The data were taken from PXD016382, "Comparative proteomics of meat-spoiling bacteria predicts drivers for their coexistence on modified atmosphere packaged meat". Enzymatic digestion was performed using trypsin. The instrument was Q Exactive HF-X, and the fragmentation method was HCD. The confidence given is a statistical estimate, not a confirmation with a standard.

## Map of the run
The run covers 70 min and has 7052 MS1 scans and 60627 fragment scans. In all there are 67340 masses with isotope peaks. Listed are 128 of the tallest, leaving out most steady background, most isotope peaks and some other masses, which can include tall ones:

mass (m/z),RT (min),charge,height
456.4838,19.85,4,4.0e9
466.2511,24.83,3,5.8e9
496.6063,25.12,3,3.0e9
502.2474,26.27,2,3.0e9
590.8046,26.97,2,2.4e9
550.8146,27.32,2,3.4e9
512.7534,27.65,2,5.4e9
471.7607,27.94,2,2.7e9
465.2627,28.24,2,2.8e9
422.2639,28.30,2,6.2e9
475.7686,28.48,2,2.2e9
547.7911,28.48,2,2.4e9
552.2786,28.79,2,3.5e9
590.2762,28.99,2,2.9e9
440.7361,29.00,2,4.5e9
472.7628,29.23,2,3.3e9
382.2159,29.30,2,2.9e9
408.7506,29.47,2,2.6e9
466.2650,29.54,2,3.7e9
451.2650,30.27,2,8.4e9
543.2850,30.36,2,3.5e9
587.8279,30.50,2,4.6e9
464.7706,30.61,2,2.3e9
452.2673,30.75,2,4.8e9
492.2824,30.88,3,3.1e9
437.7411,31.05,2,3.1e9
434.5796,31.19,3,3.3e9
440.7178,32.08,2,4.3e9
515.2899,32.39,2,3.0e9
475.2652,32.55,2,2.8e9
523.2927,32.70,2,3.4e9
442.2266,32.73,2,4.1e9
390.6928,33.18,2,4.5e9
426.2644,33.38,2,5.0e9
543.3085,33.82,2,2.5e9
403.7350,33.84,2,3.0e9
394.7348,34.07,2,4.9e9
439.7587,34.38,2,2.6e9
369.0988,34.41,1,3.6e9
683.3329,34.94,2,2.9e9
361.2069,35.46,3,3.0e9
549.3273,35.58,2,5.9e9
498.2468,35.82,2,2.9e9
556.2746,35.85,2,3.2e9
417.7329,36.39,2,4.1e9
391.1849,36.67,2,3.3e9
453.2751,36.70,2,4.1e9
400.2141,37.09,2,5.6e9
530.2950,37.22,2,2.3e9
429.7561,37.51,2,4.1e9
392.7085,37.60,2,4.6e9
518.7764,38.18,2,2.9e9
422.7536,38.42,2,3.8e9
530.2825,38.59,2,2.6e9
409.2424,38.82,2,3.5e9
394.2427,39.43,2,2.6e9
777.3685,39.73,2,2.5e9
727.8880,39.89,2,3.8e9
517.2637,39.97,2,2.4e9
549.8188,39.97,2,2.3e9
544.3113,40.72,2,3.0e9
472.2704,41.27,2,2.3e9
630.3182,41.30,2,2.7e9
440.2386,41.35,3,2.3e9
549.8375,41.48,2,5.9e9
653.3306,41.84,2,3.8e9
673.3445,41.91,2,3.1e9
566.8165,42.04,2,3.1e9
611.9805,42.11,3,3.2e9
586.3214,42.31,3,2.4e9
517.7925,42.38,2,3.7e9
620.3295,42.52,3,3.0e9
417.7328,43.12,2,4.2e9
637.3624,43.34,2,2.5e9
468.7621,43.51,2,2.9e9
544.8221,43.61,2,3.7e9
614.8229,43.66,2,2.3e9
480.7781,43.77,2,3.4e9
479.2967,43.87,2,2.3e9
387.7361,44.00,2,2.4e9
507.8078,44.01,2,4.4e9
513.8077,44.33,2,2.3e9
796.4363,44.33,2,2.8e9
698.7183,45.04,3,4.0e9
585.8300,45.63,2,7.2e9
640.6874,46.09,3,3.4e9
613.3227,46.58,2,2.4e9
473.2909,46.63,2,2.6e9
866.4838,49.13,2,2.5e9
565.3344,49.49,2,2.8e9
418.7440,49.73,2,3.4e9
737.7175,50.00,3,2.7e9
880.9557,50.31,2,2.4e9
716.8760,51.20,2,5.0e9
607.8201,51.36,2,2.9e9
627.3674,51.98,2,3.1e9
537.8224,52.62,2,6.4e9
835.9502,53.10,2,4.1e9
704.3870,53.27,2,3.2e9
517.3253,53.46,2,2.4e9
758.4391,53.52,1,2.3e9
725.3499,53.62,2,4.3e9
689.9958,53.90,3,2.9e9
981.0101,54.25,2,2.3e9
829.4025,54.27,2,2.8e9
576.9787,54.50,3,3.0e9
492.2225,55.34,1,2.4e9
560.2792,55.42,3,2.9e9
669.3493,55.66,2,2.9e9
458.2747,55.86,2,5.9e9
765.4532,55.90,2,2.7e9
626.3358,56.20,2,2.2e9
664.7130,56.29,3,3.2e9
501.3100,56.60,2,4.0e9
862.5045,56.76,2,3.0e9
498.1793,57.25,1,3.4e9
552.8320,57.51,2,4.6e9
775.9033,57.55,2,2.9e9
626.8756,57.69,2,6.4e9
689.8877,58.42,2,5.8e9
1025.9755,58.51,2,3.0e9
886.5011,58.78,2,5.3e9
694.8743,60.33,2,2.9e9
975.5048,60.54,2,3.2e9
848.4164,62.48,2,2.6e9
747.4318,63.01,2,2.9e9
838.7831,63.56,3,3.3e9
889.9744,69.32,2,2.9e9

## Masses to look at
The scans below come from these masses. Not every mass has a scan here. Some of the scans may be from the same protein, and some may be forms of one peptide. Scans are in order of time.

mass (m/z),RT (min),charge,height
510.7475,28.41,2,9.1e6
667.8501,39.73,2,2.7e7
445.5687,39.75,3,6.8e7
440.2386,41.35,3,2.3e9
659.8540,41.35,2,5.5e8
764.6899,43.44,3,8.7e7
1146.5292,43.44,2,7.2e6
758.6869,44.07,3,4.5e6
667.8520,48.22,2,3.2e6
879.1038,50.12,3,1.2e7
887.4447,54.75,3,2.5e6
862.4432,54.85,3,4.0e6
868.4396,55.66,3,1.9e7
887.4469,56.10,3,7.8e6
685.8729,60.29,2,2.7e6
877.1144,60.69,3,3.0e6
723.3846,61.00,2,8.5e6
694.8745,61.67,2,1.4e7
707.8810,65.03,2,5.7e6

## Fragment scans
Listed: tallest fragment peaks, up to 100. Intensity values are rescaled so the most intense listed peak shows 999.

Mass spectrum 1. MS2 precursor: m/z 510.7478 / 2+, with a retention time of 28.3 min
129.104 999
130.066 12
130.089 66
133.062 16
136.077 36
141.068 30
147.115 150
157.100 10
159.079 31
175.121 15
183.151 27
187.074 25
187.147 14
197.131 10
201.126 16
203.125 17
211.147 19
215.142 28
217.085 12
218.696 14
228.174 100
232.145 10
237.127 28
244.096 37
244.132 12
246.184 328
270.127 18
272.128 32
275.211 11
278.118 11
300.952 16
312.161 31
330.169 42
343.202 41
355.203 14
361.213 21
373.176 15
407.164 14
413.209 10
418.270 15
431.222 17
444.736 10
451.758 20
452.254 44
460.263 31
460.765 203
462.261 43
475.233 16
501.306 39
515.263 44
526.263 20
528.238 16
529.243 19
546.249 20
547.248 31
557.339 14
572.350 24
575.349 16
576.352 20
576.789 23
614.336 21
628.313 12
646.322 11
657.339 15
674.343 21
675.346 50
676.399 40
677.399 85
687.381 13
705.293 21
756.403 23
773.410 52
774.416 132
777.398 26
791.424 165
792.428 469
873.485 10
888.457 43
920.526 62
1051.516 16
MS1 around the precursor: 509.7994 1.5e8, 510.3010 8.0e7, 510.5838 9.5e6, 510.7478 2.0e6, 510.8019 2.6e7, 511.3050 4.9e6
Assigned peaks: 175.121 y1 +R | 232.145 y2 +G | 515.263 y5 +GPE | 614.336 y6 +V | 777.398 y7 +Y | 244.096 b2 +DQ | 407.164 b3 +Y | 136.077 Y immonium
Candidate sequences:
* DQYVGPEGR	tentative, 45%
Source protein: Phosphoketolase family protein (KII88_08430, A0AB35G1H8), if the peptide is right

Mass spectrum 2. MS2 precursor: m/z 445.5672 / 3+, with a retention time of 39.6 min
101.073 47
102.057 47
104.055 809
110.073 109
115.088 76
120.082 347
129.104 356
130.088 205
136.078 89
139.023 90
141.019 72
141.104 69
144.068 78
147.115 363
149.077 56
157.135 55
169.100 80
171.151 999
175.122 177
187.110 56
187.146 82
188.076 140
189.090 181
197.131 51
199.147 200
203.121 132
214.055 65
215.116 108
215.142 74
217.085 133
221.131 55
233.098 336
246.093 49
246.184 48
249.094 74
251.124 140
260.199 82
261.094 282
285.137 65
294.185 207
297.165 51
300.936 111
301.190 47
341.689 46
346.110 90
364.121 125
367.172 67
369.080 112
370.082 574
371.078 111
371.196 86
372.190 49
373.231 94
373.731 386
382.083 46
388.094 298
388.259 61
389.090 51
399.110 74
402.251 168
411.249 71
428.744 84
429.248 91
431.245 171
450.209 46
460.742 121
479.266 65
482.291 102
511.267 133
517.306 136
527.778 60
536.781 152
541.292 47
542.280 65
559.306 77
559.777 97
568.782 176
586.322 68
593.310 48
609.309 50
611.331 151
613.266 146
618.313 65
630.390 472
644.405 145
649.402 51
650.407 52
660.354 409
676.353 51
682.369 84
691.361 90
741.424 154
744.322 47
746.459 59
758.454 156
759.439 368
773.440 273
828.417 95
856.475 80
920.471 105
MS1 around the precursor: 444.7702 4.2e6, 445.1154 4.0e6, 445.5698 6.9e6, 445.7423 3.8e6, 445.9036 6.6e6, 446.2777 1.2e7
Assigned peaks: 147.115 y1 +K | 294.185 y2 +F | 431.245 y3 +H | 559.306 y4 +Q | 660.354 y5 +T | 773.440 y6 +I | 920.471 y7 +M[Oxidation] | 460.742 y7++ | 511.267 y8++ +T | 568.782 y9++ +D | 618.313 y10++ +V | 199.147 b2 +VV | 129.104 y1-H2O | 130.088 y1-NH3 | 541.292 y4-H2O | 542.280 y4-NH3 | 856.475 y7-CH4SO | 428.744 y7-CH4SO++ | 479.266 y8-CH4SO++ | 536.781 y9-CH4SO++ | 559.777 y9-H2O++ | 609.309 y10-H2O++ | 171.151 a2 | 346.110 int. DTM[Oxidation]-H2O | 364.121 int. DTM[Oxidation] | 101.073 Q immonium | 104.055 M immonium | 110.073 H immonium | 120.082 F immonium | 429.248 y7-CH4SO++ M+1
Candidate sequences:
* VVDTM[Oxidation]ITQHFK	good, 90%
Source protein: Phosphoketolase family protein (KII88_08430, A0AB35G1H8)
Likely interfering peptide: MEIEQLK, charge 2, m/z 445.74; its peaks: 260.199 y2 | 261.094 b2 | 388.259 y3 | 517.306 y4 | 630.390 y5 | 759.439 y6

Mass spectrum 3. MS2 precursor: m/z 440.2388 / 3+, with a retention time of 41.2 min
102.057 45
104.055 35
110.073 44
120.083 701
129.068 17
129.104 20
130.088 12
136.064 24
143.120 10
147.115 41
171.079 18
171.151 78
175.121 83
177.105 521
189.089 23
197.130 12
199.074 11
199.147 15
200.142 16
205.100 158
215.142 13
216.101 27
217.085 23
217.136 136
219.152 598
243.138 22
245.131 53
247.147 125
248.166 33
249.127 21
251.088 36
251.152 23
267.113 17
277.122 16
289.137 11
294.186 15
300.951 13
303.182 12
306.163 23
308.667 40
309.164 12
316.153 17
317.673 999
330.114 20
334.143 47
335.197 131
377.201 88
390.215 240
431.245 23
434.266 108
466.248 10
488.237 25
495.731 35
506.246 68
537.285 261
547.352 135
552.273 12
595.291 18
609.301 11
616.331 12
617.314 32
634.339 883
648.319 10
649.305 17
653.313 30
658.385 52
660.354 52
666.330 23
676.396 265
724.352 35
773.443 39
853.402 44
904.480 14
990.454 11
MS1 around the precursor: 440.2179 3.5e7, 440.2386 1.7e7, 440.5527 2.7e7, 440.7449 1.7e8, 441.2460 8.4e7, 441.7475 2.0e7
Against scan 2, the neutral mass is about 15.99 Da lighter. Shared peaks include scan 2's b2, y1, y2, y3, y5 and y6. Moved by the same mass: that scan's y7 to 904.480.
Assigned peaks: 147.115 y1 +K | 294.186 y2 +F | 431.245 y3 +H | 660.354 y5 +TQ | 773.443 y6 +I | 904.480 y7 +M | 199.147 b2 +VV | 129.104 y1-H2O | 130.088 y1-NH3 | 552.273 y9-NH3++ | 171.151 a2 | 104.055 M immonium | 110.073 H immonium | 120.083 F immonium
Candidate sequences:
* VVDTMITQHFK	firm, 99%
Source protein: Phosphoketolase family protein (KII88_08430, A0AB35G1H8)
Likely interfering peptide: TNIHEAFEAMR, charge 3, m/z 440.22; its peaks: 175.121 y1 | 216.101 b2 | 306.163 y2 | 377.201 y3 | 466.248 b4 | 506.246 y4 | 595.291 b5 | 653.313 y5 | 666.330 b6 | 724.352 y6 | 853.402 y7 | 990.454 y8

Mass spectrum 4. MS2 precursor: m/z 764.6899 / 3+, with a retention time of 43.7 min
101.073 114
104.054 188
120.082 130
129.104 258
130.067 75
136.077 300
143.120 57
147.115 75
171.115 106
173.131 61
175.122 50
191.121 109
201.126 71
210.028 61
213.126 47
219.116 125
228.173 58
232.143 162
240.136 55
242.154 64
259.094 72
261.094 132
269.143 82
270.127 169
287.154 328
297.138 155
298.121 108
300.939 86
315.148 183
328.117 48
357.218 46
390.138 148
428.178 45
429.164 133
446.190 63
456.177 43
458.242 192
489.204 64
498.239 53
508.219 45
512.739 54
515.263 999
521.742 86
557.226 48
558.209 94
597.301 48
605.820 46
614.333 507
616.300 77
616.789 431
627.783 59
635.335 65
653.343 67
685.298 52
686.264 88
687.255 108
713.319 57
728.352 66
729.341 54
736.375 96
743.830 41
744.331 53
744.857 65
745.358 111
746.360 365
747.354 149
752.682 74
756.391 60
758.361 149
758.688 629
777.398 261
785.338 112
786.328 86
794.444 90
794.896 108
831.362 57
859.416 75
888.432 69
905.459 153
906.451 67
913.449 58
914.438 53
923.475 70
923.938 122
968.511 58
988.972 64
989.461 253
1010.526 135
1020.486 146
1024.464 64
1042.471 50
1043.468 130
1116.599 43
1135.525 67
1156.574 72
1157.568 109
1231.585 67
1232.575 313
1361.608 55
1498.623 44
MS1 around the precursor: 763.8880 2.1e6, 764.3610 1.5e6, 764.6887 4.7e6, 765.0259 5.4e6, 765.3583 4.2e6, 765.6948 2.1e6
Assigned peaks: 175.122 y1 +R | 232.143 y2 +G | 458.242 y4 +PE | 515.263 y5 +G | 614.333 y6 +V | 777.398 y7 +Y | 905.459 y8 +Q | 1020.486 y9 +D | 1135.525 y10 +N[Deamidated] | 1232.575 y11 +P | 616.789 y11++ | 1361.608 y12 +E | 745.358 y13++ +K | 794.896 y14++ +V | 859.416 y15++ +E | 923.938 y16++ +E | 989.461 y17++ +M | 315.148 b2 +QW | 446.190 b3 +M | 498.239 y5-NH3 | 597.301 y6-NH3 | 888.432 y8-NH3 | 297.138 b2-H2O | 298.121 b2-NH3 | 428.178 b3-H2O | 429.164 b3-NH3 | 557.226 b4-H2O | 558.209 b4-NH3 | 686.264 b5-H2O | 687.255 b5-NH3 | 785.338 b6-H2O | 786.328 b6-NH3 | 1042.471 b8-H2O | 1043.468 b8-NH3 | 521.742 b8-H2O++ | 627.783 b10-H2O++ | 685.298 b11-H2O++ | 1498.623 b12-NH3 | 101.073 a1 | 287.154 a2 | 758.688 p-H2O+++ | 228.173 int. VK | 259.094 int. EE | 261.094 int. ME | 328.117 int. PN[Deamidated]D | 357.218 int. EVK | 390.138 int. MEE | 456.177 int. PN[Deamidated]DQ | 489.204 int. MEEV | 104.054 M immonium | 136.077 Y immonium
Candidate sequences:
* QWMEEVKEPN[Deamidated]DQYVGPEGR	firm, 98%
Source protein: Phosphoketolase family protein (KII88_08430, A0AB35G1H8)

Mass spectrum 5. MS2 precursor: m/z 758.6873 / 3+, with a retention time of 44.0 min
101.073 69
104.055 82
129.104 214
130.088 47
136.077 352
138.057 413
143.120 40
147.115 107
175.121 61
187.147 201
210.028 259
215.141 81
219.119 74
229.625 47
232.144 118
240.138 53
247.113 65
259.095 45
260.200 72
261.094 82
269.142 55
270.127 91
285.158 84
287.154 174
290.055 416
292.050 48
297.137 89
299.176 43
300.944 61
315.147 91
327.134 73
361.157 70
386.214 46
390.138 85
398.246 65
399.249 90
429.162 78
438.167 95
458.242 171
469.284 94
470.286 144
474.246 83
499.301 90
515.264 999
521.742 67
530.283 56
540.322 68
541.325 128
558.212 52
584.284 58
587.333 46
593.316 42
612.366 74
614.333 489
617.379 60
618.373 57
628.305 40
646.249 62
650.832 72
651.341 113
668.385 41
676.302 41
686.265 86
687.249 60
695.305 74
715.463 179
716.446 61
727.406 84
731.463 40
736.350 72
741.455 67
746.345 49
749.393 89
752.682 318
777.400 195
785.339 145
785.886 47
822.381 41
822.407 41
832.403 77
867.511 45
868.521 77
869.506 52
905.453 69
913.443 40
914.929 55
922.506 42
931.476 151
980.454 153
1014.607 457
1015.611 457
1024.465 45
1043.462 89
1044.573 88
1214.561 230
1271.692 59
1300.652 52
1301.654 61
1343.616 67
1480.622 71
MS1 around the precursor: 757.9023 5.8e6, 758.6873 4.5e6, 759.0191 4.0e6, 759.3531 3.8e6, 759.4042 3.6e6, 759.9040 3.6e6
Relative to scan 4, the neutral mass is about 18.01 Da lighter. The peaks in common include that scan's y1, y2, y4, y5, y6, y7 and y8.
Assigned peaks: 175.121 y1 +R | 232.144 y2 +G | 458.242 y4 +PE | 229.625 y4++ | 515.264 y5 +G | 614.333 y6 +V | 777.400 y7 +Y | 905.453 y8 +Q | 429.162 b3 +[Gln->pyro-Glu]-QWM | 558.212 b4 +E | 687.249 b5 +E | 1043.462 b8 +VKE | 1214.561 y11-NH3 | 1343.616 y12-NH3 | 736.350 y13-NH3++ | 785.886 y14-NH3++ | 914.929 y16-NH3++ | 980.454 y17-NH3++ | 1480.622 b12-NH3 | 270.127 a2 | 752.682 p-H2O+++ | 327.134 int. PND | 390.138 int. MEE | 101.073 Q immonium | 104.055 M immonium | 136.077 Y immonium
Candidate sequences:
* [Gln->pyro-Glu]-QWMEEVKEPNDQYVGPEGR	firm, 99%
Source protein: Phosphoketolase family protein (KII88_08430, A0AB35G1H8)
Likely interfering peptide: M[Oxidation]VNLIVASHGDFAK, charge 2, m/z 759.40; its peaks: 147.115 y1 | 247.113 b2 | 361.157 b3 | 474.246 b4 | 587.333 b5 | 832.403 y8 | 931.476 y9 | 1271.692 y12 | 1300.652 b12

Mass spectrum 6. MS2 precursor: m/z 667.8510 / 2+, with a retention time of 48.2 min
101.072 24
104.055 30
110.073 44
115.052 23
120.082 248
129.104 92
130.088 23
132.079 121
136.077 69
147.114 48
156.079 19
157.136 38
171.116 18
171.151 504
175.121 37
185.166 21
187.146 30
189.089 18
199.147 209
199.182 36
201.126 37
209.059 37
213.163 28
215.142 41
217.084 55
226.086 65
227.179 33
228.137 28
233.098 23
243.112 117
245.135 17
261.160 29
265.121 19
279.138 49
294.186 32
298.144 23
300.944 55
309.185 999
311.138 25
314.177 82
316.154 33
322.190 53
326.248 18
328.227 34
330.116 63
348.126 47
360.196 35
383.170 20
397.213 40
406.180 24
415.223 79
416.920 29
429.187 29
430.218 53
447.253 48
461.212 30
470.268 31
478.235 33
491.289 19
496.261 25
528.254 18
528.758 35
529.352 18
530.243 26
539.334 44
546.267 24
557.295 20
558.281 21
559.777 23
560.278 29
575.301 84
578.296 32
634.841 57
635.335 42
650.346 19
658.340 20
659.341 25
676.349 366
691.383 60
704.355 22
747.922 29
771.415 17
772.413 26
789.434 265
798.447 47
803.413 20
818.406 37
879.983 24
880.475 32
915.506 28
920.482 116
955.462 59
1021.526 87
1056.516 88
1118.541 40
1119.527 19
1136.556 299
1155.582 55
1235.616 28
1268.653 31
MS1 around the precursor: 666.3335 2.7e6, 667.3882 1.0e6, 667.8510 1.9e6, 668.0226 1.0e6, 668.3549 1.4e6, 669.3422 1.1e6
The same neutral mass as scan 2, at another charge, but 9 min later. A modification may sit on another residue here, which would move the fragments between the two sites. Recurring here: that scan's b2, y1, y2 and y7.
Assigned peaks: 147.114 y1 +K | 294.186 y2 +F | 575.301 y4 +QH[Oxidation] | 676.349 y5 +T | 789.434 y6 +I | 920.482 y7 +M | 1021.526 y8 +T | 1136.556 y9 +D | 1235.616 y10 +V | 199.147 b2 +VV | 314.177 b3 +D | 415.223 b4 +T | 546.267 b5 +M | 129.104 y1-H2O | 130.088 y1-NH3 | 430.218 y3-NH3 | 658.340 y5-H2O | 772.413 y6-NH3 | 1118.541 y9-H2O | 1119.527 y9-NH3 | 559.777 y9-H2O++ | 397.213 b4-H2O | 528.254 b5-H2O | 171.151 a2 | 187.146 int. IT-CO | 189.089 int. DT-CO | 215.142 int. IT | 217.084 int. DT | 233.098 int. TM | 245.135 int. MI | 298.144 int. VDT-H2O | 316.154 int. VDT | 330.116 int. DTM-H2O | 348.126 int. DTM | 383.170 int. TQH[Oxidation] | 461.212 int. DTMI | 496.261 int. ITQH[Oxidation] | 530.243 int. TQH[Oxidation]F | 101.072 Q immonium | 104.055 M immonium | 110.073 H immonium | 120.082 F immonium | 560.278 y9-H2O++ M+1
Candidate sequences:
* VVDTMITQH[Oxidation]FK	firm, 99%
Source protein: Phosphoketolase family protein (KII88_08430, A0AB35G1H8)
Likely interfering peptide: NQYTIIIVTHNMQQAAR, charge 3, m/z 667.69; its peaks: 175.121 y1 | 243.112 b2 | 406.180 b3 | 704.355 y6 | 818.406 y7 | 955.462 y8 | 1056.516 y9 | 1155.582 y10

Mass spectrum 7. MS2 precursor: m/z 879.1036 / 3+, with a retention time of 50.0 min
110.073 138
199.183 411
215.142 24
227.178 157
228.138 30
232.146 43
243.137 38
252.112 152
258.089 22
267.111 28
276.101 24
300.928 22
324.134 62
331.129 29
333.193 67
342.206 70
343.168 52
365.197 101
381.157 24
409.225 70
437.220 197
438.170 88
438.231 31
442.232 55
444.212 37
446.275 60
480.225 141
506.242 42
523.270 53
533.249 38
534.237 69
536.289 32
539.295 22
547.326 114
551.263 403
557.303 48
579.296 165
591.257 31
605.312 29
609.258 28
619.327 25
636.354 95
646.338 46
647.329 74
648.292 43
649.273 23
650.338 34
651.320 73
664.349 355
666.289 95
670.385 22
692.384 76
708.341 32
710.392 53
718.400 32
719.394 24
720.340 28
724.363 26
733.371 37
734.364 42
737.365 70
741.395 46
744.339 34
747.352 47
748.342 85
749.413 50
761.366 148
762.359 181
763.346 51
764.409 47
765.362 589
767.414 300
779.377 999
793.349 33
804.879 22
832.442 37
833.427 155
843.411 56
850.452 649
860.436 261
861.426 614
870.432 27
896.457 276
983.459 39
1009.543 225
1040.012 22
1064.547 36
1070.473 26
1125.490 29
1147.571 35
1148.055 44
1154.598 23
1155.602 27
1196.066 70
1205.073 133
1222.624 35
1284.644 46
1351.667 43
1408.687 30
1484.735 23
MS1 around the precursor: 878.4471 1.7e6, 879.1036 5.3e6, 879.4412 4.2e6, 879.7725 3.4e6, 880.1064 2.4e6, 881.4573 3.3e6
Assigned peaks: 232.146 y2 +GR | 333.193 y3 +T | 446.275 y4 +L | 547.326 y5 +T | 710.392 y6 +Y | 767.414 y7 +G | 896.457 y8 +E | 1009.543 y9 +L | 1284.644 y11 +GW[Dioxidation] | 983.459 y17++ | 1040.012 y18++ +L | 1205.073 y21++ +DSQ | 227.178 b2 +II | 342.206 b3 +D | 557.303 b5 +SQ | 670.385 b6 +L | 1222.624 b11 | 1351.667 b12 +E | 1408.687 b13 +G | 870.432 b15++ +W[Dioxidation]L | 692.384 y6-H2O | 1196.066 y21-H2O++ | 804.879 b14-H2O++ | 861.426 b15-H2O++ | 199.183 a2 | 331.129 int. DSQ | 444.212 int. IDSQ | 110.073 H immonium
Candidate sequences:
* IIDSQLSEHQAEGW[Dioxidation]LEGYTLTGR	good, 90%
Source protein: Phosphoketolase family protein (KII88_08430, A0AB35G1H8)

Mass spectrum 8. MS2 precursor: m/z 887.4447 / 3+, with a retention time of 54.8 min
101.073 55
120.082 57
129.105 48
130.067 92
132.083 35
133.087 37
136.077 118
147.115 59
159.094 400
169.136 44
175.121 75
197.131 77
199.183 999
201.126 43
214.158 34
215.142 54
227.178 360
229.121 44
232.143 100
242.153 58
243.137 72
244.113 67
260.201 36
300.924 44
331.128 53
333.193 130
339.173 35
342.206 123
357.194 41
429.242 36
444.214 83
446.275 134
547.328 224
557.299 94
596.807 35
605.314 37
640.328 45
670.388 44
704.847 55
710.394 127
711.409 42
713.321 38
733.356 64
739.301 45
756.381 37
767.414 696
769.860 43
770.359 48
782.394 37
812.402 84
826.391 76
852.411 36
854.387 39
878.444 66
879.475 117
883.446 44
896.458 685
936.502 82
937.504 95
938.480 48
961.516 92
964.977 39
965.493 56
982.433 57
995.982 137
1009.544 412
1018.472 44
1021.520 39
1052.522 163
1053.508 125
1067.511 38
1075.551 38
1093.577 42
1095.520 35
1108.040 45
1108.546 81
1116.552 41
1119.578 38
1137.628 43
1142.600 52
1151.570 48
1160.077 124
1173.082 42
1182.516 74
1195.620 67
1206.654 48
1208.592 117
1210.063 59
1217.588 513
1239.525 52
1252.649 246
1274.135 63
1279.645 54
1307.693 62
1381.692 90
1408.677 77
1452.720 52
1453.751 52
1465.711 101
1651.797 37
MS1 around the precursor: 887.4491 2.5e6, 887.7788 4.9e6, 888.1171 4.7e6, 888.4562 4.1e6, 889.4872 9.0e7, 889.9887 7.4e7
Relative to scan 7, the neutral mass is about 25.02 Da heavier. The peaks in common include that scan's y2, y3, y4, y5, y6, y7, y8 and y9. Shifted by that mass, divided by the ion's charge: that scan's y17++ to 995.982, y18++ to 1052.522, y21++ to 1217.588.
Assigned peaks: 175.121 y1 +R | 232.143 y2 +G | 333.193 y3 +T | 446.275 y4 +L | 547.328 y5 +T | 710.394 y6 +Y | 767.414 y7 +G | 896.458 y8 +E | 1009.544 y9 +L | 1195.620 y10 +W | 1252.649 y11 +G | 1381.692 y12 +E | 1452.720 y13 +A | 995.982 y17++ | 1052.522 y18++ +L | 1116.552 y19++ +Q | 1160.077 y20++ +S | 1217.588 y21++ +D | 1274.135 y22++ +I | 227.178 b2 +II | 342.206 b3 +D | 429.242 b4 +S | 557.299 b5 +Q | 670.388 b6 +L | 1208.592 b10 | 1279.645 b11 +A | 640.328 b11++ | 1408.677 b12 +E | 704.847 b12++ | 1465.711 b13 +G | 733.356 b13++ | 1651.797 b14 +W | 826.391 b14++ | 1108.040 b19++ | 878.444 y8-H2O | 782.394 y14-NH3++ | 199.183 a2 | 197.131 int. TL-H2O | 201.126 int. LS | 214.158 int. QL-CO | 215.142 int. TL | 229.121 int. ID | 242.153 int. QL | 243.137 int. LE | 244.113 int. GW | 331.128 int. DSQ | 357.194 int. GWL | 444.214 int. IDSQ | 101.073 Q immonium | 136.077 Y immonium | 159.094 W immonium | 1108.546 b19++ M+1
Candidate sequences:
* IIDSQLSEH[Carbamidomethyl]QAEGWLEGYTLTGR	fair, 65%
* IIDSQLSE[Carbamidomethyl]HQAEGWLEGYTLTGR	speculative, 5%
Source protein: Phosphoketolase family protein (KII88_08430, A0AB35G1H8), if the peptide is right

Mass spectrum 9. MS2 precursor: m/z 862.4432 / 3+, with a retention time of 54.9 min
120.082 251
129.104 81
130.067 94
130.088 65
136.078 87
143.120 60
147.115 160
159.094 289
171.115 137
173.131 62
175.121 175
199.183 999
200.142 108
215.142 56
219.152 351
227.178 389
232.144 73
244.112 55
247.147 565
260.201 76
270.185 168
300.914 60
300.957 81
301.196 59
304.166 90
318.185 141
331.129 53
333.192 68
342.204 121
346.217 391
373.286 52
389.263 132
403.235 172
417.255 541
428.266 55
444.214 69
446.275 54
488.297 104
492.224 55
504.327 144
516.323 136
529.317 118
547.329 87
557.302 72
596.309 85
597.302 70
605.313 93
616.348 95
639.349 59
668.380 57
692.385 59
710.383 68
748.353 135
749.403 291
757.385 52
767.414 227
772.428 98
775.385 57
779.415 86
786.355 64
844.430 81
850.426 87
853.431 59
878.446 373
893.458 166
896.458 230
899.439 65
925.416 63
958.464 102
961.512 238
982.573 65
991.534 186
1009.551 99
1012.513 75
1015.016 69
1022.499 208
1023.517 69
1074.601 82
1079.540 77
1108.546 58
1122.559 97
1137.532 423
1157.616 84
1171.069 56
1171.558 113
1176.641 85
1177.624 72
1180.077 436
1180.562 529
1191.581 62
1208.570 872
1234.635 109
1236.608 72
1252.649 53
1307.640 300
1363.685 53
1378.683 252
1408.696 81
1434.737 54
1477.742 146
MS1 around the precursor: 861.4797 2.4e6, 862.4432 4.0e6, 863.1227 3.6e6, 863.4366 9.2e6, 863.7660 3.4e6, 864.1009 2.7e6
Assigned peaks: no assignments
Candidate sequences: no reliable match

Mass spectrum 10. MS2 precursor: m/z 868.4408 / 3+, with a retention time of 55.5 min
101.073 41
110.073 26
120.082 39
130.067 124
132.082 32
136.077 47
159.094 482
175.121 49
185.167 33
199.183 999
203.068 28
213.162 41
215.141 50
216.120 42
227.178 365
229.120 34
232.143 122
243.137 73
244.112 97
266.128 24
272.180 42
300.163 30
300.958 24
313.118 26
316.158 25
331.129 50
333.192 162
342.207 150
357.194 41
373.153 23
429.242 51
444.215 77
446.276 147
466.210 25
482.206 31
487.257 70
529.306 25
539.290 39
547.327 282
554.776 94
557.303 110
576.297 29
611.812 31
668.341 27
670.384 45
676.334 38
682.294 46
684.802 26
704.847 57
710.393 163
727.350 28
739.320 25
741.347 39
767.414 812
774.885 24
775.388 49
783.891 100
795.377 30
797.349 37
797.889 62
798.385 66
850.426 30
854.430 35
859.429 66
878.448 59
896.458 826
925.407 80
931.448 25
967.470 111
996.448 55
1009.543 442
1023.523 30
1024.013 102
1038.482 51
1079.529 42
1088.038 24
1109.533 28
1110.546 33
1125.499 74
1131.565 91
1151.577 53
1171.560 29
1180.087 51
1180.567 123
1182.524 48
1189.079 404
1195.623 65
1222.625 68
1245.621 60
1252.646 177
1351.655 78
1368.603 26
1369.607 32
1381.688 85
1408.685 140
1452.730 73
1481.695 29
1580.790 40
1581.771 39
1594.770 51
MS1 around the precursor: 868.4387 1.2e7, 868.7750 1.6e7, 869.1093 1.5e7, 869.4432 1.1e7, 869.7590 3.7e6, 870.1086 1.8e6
Against scan 7, the neutral mass is about 31.99 Da lighter. The peaks in common include scan 7's y2, y3, y4, y5, y6, y7, y8 and y9. Shifted by that mass, divided by the ion's charge: that scan's b15++ to 854.430, y11 to 1252.646, y17++ to 967.470, y18++ to 1024.013, y21++ to 1189.079.
Assigned peaks: 175.121 y1 +R | 232.143 y2 +G | 333.192 y3 +T | 446.276 y4 +L | 547.327 y5 +T | 710.393 y6 +Y | 767.414 y7 +G | 896.458 y8 +E | 1009.543 y9 +L | 1195.623 y10 +W | 1252.646 y11 +G | 1381.688 y12 +E | 1452.730 y13 +A | 1580.790 y14 +Q | 859.429 y15++ +H | 967.470 y17++ +SE | 1024.013 y18++ +L | 1088.038 y19++ +Q | 1131.565 y20++ +S | 1189.079 y21++ +D | 1245.621 y22++ +I | 227.178 b2 +II | 342.207 b3 +D | 429.242 b4 +S | 557.303 b5 +Q | 670.384 b6 +L | 1023.523 b9 +SEH | 1151.577 b10 +Q | 576.297 b10++ | 1222.625 b11 +A | 611.812 b11++ | 1351.655 b12 +E | 676.334 b12++ | 1408.685 b13 +G | 704.847 b13++ | 1594.770 b14 +W | 797.889 b14++ | 854.430 b15++ +L | 1079.529 b19++ | 878.448 y8-H2O | 850.426 y15-H2O++ | 1180.567 y21-NH3++ | 539.290 b5-H2O | 199.183 a2 | 529.306 a5 | 203.068 int. DS | 215.141 int. TL | 229.120 int. ID | 243.137 int. LE | 244.112 int. GW | 266.128 int. HQ | 313.118 int. DSQ-H2O | 331.129 int. DSQ | 357.194 int. GWL | 373.153 int. EGW | 444.215 int. IDSQ | 466.210 int. EHQA | 482.206 int. SEHQ | 101.073 Q immonium | 110.073 H immonium | 136.077 Y immonium | 159.094 W immonium | 798.385 b14++ M+1
Candidate sequences:
* IIDSQLSEHQAEGWLEGYTLTGR	firm, 99%
Source protein: Phosphoketolase family protein (KII88_08430, A0AB35G1H8)

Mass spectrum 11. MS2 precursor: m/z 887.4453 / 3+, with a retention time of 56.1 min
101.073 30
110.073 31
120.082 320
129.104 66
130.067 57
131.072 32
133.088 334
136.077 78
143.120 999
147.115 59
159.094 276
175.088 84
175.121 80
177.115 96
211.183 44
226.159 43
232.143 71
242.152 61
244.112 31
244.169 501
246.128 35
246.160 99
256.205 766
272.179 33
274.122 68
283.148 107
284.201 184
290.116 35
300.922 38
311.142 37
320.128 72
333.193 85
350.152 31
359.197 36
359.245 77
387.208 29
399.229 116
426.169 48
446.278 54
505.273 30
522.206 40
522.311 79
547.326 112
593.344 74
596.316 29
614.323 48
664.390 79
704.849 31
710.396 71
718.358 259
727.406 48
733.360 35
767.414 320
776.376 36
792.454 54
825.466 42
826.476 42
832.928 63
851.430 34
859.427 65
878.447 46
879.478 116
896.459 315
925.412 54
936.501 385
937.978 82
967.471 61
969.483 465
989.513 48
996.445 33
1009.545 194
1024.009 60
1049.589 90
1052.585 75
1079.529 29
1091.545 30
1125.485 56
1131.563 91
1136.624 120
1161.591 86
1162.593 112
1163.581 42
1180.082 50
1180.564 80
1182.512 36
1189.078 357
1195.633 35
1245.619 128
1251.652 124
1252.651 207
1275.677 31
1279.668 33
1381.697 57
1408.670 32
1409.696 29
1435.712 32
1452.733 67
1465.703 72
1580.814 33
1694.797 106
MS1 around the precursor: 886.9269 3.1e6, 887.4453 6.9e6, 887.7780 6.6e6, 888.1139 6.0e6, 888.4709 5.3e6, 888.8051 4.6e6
Against scan 10, this peptide measures about 57.01 Da heavier. Shared peaks include scan 10's y13, y14, y15++, y17++, y18++, y20++, y21++ and y22++. Shifted by that mass, divided by the ion's charge: that scan's b3 to 399.229, b5 to 614.323, b6 to 727.406, b12 to 1408.670, b12++ to 704.849.
Assigned peaks: 175.121 y1 +R | 232.143 y2 +G | 333.193 y3 +T | 446.278 y4 +L | 547.326 y5 +T | 710.396 y6 +Y | 767.414 y7 +G | 896.459 y8 +E | 1009.545 y9 +L | 505.273 y9++ | 1195.633 y10 +W | 1252.651 y11 +G | 1381.697 y12 +E | 1452.733 y13 +A | 1580.814 y14 +Q | 859.427 y15++ +H | 967.471 y17++ +SE | 1024.009 y18++ +L | 1131.563 y20++ +SQ | 1189.078 y21++ +D | 1245.619 y22++ +I | 284.201 b2 +[Carbamidomethyl]-II | 399.229 b3 +D | 614.323 b5 +SQ | 727.406 b6 +L | 1408.670 b12 | 704.849 b12++ | 1465.703 b13 +G | 733.360 b13++ | 878.447 y8-H2O | 1435.712 y13-NH3 | 718.358 y13-NH3++ | 1079.529 y19-NH3++ | 1180.082 y21-H2O++ | 1180.564 y21-NH3++ | 596.316 b5-H2O | 143.120 a1 | 256.205 a2 | 242.152 int. QL | 244.112 int. GW | 101.073 Q immonium | 110.073 H immonium | 136.077 Y immonium | 159.094 W immonium
Candidate sequences:
* [Carbamidomethyl]-IIDSQLSEHQAEGWLEGYTLTGR	good, 85%
Source protein: Phosphoketolase family protein (KII88_08430, A0AB35G1H8)

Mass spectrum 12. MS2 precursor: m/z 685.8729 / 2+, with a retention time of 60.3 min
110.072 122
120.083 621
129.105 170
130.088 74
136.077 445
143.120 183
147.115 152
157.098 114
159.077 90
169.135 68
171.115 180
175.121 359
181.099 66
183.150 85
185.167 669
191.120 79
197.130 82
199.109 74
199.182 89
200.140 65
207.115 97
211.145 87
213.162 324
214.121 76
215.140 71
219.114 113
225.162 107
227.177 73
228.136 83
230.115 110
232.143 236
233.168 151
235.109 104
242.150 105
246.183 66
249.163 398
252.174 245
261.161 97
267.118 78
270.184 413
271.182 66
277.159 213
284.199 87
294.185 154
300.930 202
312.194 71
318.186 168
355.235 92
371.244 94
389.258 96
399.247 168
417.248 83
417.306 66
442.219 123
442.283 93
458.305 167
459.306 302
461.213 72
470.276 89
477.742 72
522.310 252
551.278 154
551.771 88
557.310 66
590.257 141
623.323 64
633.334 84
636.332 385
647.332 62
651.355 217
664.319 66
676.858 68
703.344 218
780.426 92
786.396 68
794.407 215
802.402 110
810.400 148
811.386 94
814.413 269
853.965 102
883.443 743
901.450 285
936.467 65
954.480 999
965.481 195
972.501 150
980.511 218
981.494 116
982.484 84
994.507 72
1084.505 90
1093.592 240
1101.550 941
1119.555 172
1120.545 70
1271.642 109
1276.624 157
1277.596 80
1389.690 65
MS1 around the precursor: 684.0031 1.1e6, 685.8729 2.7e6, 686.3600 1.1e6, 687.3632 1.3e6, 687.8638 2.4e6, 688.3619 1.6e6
Assigned peaks: 175.121 y1 +R | 522.310 y4 +SFL | 651.355 y5 +E | 814.413 y6 +Y | 883.443 y7 +S[Dehydrated] | 442.219 y7++ | 954.480 y8 +A | 477.742 y8++ | 1101.550 y9 +F | 551.278 y9++ | 1271.642 y11 +GI | 636.332 y11++ | 157.098 b2 +VG | 270.184 b3 +I | 417.248 b4 +F | 557.310 b6 +AS[Dehydrated] | 271.182 y2-NH3 | 633.334 y5-H2O | 936.467 y8-H2O | 252.174 b3-H2O | 399.247 b4-H2O | 470.276 b5-H2O | 129.105 a2 | 389.258 a4 | 676.858 p-H2O++ | 143.120 int. GI-CO | 171.115 int. GI | 191.120 int. FA-CO | 207.115 int. SF-CO | 219.114 int. FA | 233.168 int. IF-CO | 235.109 int. SF | 261.161 int. IF | 318.186 int. GIF | 120.083 F immonium | 136.077 Y immonium
Candidate sequences:
* VGIFAS[Dehydrated]YESFLR	good, 90%
Source protein: Phosphoketolase family protein (KII88_08430, A0AB35G1H8)

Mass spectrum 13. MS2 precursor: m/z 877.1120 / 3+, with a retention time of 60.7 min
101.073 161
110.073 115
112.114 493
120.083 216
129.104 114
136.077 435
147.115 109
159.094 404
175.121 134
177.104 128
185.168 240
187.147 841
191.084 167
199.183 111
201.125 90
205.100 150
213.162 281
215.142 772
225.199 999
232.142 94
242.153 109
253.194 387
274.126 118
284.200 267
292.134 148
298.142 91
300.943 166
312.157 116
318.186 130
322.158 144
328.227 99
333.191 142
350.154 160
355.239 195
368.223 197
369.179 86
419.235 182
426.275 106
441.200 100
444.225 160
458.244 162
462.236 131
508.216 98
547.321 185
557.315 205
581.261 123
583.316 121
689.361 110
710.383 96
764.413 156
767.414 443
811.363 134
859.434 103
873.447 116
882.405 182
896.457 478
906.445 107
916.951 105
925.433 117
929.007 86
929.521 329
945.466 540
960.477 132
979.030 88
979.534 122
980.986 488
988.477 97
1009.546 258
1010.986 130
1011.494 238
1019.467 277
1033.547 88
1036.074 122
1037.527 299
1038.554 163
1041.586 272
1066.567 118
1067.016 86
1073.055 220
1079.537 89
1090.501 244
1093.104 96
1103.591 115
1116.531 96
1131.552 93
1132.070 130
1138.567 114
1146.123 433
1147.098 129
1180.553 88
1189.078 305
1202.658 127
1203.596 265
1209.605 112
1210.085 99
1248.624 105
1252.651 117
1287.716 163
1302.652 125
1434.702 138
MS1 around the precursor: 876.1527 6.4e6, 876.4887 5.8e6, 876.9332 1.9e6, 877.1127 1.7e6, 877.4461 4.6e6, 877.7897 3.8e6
Relative to scan 10, the neutral mass is about 26.01 Da heavier. The peaks in common include that scan's y6, y7, y8, y9, y11, y15++, y20++ and y21++. Moved by the same mass: scan 10's b2 to 253.194, b3 to 368.223, b5 to 583.316, b11 to 1248.624, b13 to 1434.702.
Assigned peaks: 175.121 y1 +R | 232.142 y2 +G | 333.191 y3 +T | 547.321 y5 +TL | 710.383 y6 +Y | 767.414 y7 +G | 896.457 y8 +E | 1009.546 y9 +L | 1252.651 y11 +GW | 859.434 y15++ | 1131.552 y20++ | 1189.078 y21++ +D | 253.194 b2 +[Delta:H(2)C(2)]-II | 368.223 b3 +D | 583.316 b5 +SQ | 1248.624 b11 | 1434.702 b13 +EG | 960.477 b17++ | 1079.537 y19-NH3++ | 1180.553 y21-NH3++ | 112.114 a1 | 225.199 a2 | 101.073 Q immonium | 110.073 H immonium | 136.077 Y immonium | 159.094 W immonium
Candidate sequences:
* [Delta:H(2)C(2)]-IIDSQLSEHQAEGWLEGYTLTGR	fair, 80%
Source protein: Phosphoketolase family protein (KII88_08430, A0AB35G1H8), if the peptide is right

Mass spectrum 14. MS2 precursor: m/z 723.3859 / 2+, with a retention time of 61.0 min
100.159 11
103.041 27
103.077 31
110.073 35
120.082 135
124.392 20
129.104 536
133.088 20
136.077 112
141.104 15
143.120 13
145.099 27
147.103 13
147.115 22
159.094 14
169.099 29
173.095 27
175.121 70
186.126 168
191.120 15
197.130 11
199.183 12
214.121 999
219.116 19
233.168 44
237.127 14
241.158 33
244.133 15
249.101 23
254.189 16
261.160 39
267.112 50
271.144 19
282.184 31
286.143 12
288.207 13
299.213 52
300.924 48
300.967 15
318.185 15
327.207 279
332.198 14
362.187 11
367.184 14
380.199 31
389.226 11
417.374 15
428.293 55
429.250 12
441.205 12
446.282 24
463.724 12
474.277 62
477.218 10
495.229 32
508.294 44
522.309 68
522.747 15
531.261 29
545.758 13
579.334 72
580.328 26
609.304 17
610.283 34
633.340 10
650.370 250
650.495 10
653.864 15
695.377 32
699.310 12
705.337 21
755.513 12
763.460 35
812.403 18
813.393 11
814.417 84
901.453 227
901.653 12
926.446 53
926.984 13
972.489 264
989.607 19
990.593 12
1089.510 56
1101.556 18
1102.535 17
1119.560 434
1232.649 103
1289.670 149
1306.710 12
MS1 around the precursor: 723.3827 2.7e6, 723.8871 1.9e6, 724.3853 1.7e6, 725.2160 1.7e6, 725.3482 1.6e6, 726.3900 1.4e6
Compared with scan 12, this peptide measures about 75.03 Da heavier. The peaks in common include that scan's y1, y4 and y6.
Assigned peaks: 175.121 y1 +R | 288.207 y2 +L | 522.309 y4 +SF | 814.417 y6 +YE | 901.453 y7 +S | 972.489 y8 +A | 1119.560 y9 +F | 1232.649 y10 +I | 1289.670 y11 +G | 214.121 b2 +[Carbamidomethyl]-VG | 327.207 b3 +I | 474.277 b4 +F | 633.340 y5-H2O | 1101.556 y9-H2O | 1102.535 y9-NH3 | 129.104 a1 | 186.126 a2 | 299.213 a3 | 446.282 a4 | 191.120 int. FA-CO | 219.116 int. FA | 233.168 int. IF-CO | 261.160 int. IF | 318.185 int. GIF | 389.226 int. GIFA | 120.082 F immonium | 136.077 Y immonium
Candidate sequences:
* [Carbamidomethyl]-VGIFASYESFLR	good, 90%
Source protein: Phosphoketolase family protein (KII88_08430, A0AB35G1H8)

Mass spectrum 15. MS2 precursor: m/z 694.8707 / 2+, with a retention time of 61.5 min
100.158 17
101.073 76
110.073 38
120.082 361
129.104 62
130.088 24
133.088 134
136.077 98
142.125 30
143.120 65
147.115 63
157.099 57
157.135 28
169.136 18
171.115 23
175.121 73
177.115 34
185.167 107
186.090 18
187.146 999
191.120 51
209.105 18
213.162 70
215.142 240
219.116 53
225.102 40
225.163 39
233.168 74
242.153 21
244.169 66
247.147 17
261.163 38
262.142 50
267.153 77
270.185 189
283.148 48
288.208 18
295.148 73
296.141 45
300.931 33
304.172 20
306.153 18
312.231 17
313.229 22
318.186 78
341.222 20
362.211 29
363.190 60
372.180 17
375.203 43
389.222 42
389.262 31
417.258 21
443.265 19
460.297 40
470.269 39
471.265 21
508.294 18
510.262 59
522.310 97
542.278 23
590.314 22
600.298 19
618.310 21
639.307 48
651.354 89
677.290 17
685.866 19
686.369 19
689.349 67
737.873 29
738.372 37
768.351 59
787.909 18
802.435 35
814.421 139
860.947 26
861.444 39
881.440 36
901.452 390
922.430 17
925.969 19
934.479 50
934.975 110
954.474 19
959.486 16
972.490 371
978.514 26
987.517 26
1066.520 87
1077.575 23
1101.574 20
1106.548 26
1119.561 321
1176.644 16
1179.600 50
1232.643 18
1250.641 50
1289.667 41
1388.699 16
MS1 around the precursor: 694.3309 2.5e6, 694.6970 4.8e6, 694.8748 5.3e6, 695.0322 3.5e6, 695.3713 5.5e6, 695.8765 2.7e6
Relative to scan 12, the neutral mass is about 18.00 Da heavier. Recurring here: scan 12's b2, b3, b4, y1, y4, y5 and y6. Shifted by that mass: scan 12's y7 to 901.452, y8 to 972.490, y9 to 1119.561.
Assigned peaks: 175.121 y1 +R | 288.208 y2 +L | 522.310 y4 +SF | 651.354 y5 +E | 814.421 y6 +Y | 901.452 y7 +S | 972.490 y8 +A | 1119.561 y9 +F | 1232.643 y10 +I | 1289.667 y11 +G | 157.099 b2 +VG | 270.185 b3 +I | 417.258 b4 +F | 954.474 b9 | 129.104 a2 | 389.262 a4 | 685.866 p-H2O++ | 318.186 int. GIF | 389.222 int. GIFA | 120.082 F immonium | 136.077 Y immonium | 686.369 p-H2O++ M+1
Candidate sequences:
* VGIFASYESFLR	firm, 99%
Source protein: Phosphoketolase family protein (KII88_08430, A0AB35G1H8)

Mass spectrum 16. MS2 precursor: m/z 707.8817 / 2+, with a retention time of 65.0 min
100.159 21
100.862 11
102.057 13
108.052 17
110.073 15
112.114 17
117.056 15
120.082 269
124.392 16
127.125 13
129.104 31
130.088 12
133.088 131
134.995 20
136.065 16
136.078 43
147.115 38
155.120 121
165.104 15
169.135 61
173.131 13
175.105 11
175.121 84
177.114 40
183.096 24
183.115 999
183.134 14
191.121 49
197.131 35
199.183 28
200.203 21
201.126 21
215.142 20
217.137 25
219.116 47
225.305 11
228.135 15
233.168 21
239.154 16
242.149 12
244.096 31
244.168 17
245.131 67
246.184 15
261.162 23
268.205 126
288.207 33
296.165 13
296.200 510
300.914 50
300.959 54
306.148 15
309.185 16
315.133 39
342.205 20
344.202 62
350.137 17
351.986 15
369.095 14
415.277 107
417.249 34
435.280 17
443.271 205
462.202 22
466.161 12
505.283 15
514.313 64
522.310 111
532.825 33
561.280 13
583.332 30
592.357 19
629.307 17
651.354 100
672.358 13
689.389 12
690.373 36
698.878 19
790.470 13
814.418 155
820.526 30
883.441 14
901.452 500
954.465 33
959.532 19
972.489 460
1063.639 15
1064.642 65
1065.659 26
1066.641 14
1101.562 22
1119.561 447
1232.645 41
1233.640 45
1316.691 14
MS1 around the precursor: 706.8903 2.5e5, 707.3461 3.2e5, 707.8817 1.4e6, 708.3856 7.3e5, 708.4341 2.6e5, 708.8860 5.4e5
Compared with scan 15, this peptide measures about 26.02 Da heavier. Shared peaks include that scan's y2, y4, y5, y6, y7, y8, y9 and y10. Shifted by that mass: that scan's b2 to 183.115, b3 to 296.200, b4 to 443.271.
Assigned peaks: 175.121 y1 +R | 288.207 y2 +L | 435.280 y3 +F | 522.310 y4 +S | 651.354 y5 +E | 814.418 y6 +Y | 901.452 y7 +S | 972.489 y8 +A | 1119.561 y9 +F | 1232.645 y10 +I | 183.115 b2 +[Delta:H(2)C(2)]-VG | 296.200 b3 +I | 443.271 b4 +F | 514.313 b5 +A | 505.283 y4-NH3 | 883.441 y7-H2O | 165.104 b2-H2O | 583.332 b6-H2O | 155.120 a2 | 268.205 a3 | 415.277 a4 | 698.878 p-H2O++ | 191.121 int. FA-CO | 219.116 int. FA | 233.168 int. IF-CO | 261.162 int. IF | 306.148 int. FAS | 102.057 E immonium | 120.082 F immonium | 136.078 Y immonium | 1233.640 y10 M+1
Candidate sequences:
* [Delta:H(2)C(2)]-VGIFASYESFLR	good, 90%
Source protein: Phosphoketolase family protein (KII88_08430, A0AB35G1H8)

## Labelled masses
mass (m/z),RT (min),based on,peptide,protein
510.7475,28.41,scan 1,DQYVGPEGR (only a guess),"Phosphoketolase family protein (A0AB35G1H8), if the peptide is right"
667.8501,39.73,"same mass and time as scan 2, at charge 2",VVDTM[Oxidation]ITQHFK,Phosphoketolase family protein (A0AB35G1H8)
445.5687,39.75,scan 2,VVDTM[Oxidation]ITQHFK,Phosphoketolase family protein (A0AB35G1H8)
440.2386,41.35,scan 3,VVDTMITQHFK,Phosphoketolase family protein (A0AB35G1H8)
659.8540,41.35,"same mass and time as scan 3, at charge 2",VVDTMITQHFK,Phosphoketolase family protein (A0AB35G1H8)
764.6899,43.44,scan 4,QWMEEVKEPN[Deamidated]DQYVGPEGR,Phosphoketolase family protein (A0AB35G1H8)
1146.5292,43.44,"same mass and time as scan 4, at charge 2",QWMEEVKEPN[Deamidated]DQYVGPEGR,Phosphoketolase family protein (A0AB35G1H8)
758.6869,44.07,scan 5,[Gln->pyro-Glu]-QWMEEVKEPNDQYVGPEGR,Phosphoketolase family protein (A0AB35G1H8)
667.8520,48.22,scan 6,VVDTMITQH[Oxidation]FK,Phosphoketolase family protein (A0AB35G1H8)
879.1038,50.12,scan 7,IIDSQLSEHQAEGW[Dioxidation]LEGYTLTGR,Phosphoketolase family protein (A0AB35G1H8)
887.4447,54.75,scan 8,IIDSQLSEH[Carbamidomethyl]QAEGWLEGYTLTGR (uncertain),"Phosphoketolase family protein (A0AB35G1H8), if the peptide is right"
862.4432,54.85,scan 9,not assigned,-
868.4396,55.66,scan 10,IIDSQLSEHQAEGWLEGYTLTGR,Phosphoketolase family protein (A0AB35G1H8)
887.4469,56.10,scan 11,[Carbamidomethyl]-IIDSQLSEHQAEGWLEGYTLTGR,Phosphoketolase family protein (A0AB35G1H8)
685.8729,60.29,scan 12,VGIFAS[Dehydrated]YESFLR,Phosphoketolase family protein (A0AB35G1H8)
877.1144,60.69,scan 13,[Delta:H(2)C(2)]-IIDSQLSEHQAEGWLEGYTLTGR (uncertain),"Phosphoketolase family protein (A0AB35G1H8), if the peptide is right"
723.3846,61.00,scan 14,[Carbamidomethyl]-VGIFASYESFLR,Phosphoketolase family protein (A0AB35G1H8)
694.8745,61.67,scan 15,VGIFASYESFLR,Phosphoketolase family protein (A0AB35G1H8)
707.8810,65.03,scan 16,[Delta:H(2)C(2)]-VGIFASYESFLR,Phosphoketolase family protein (A0AB35G1H8)

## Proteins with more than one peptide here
- Scans 2, 3, 4, 5, 6, 7, 10, 11, 12, 14, 15 and 16: 4 peptides of Phosphoketolase family protein (KII88_08430, A0AB35G1H8). These scans cover residues 456-520 of its 817 residues. Scans 1, 8 and 13 may belong here too.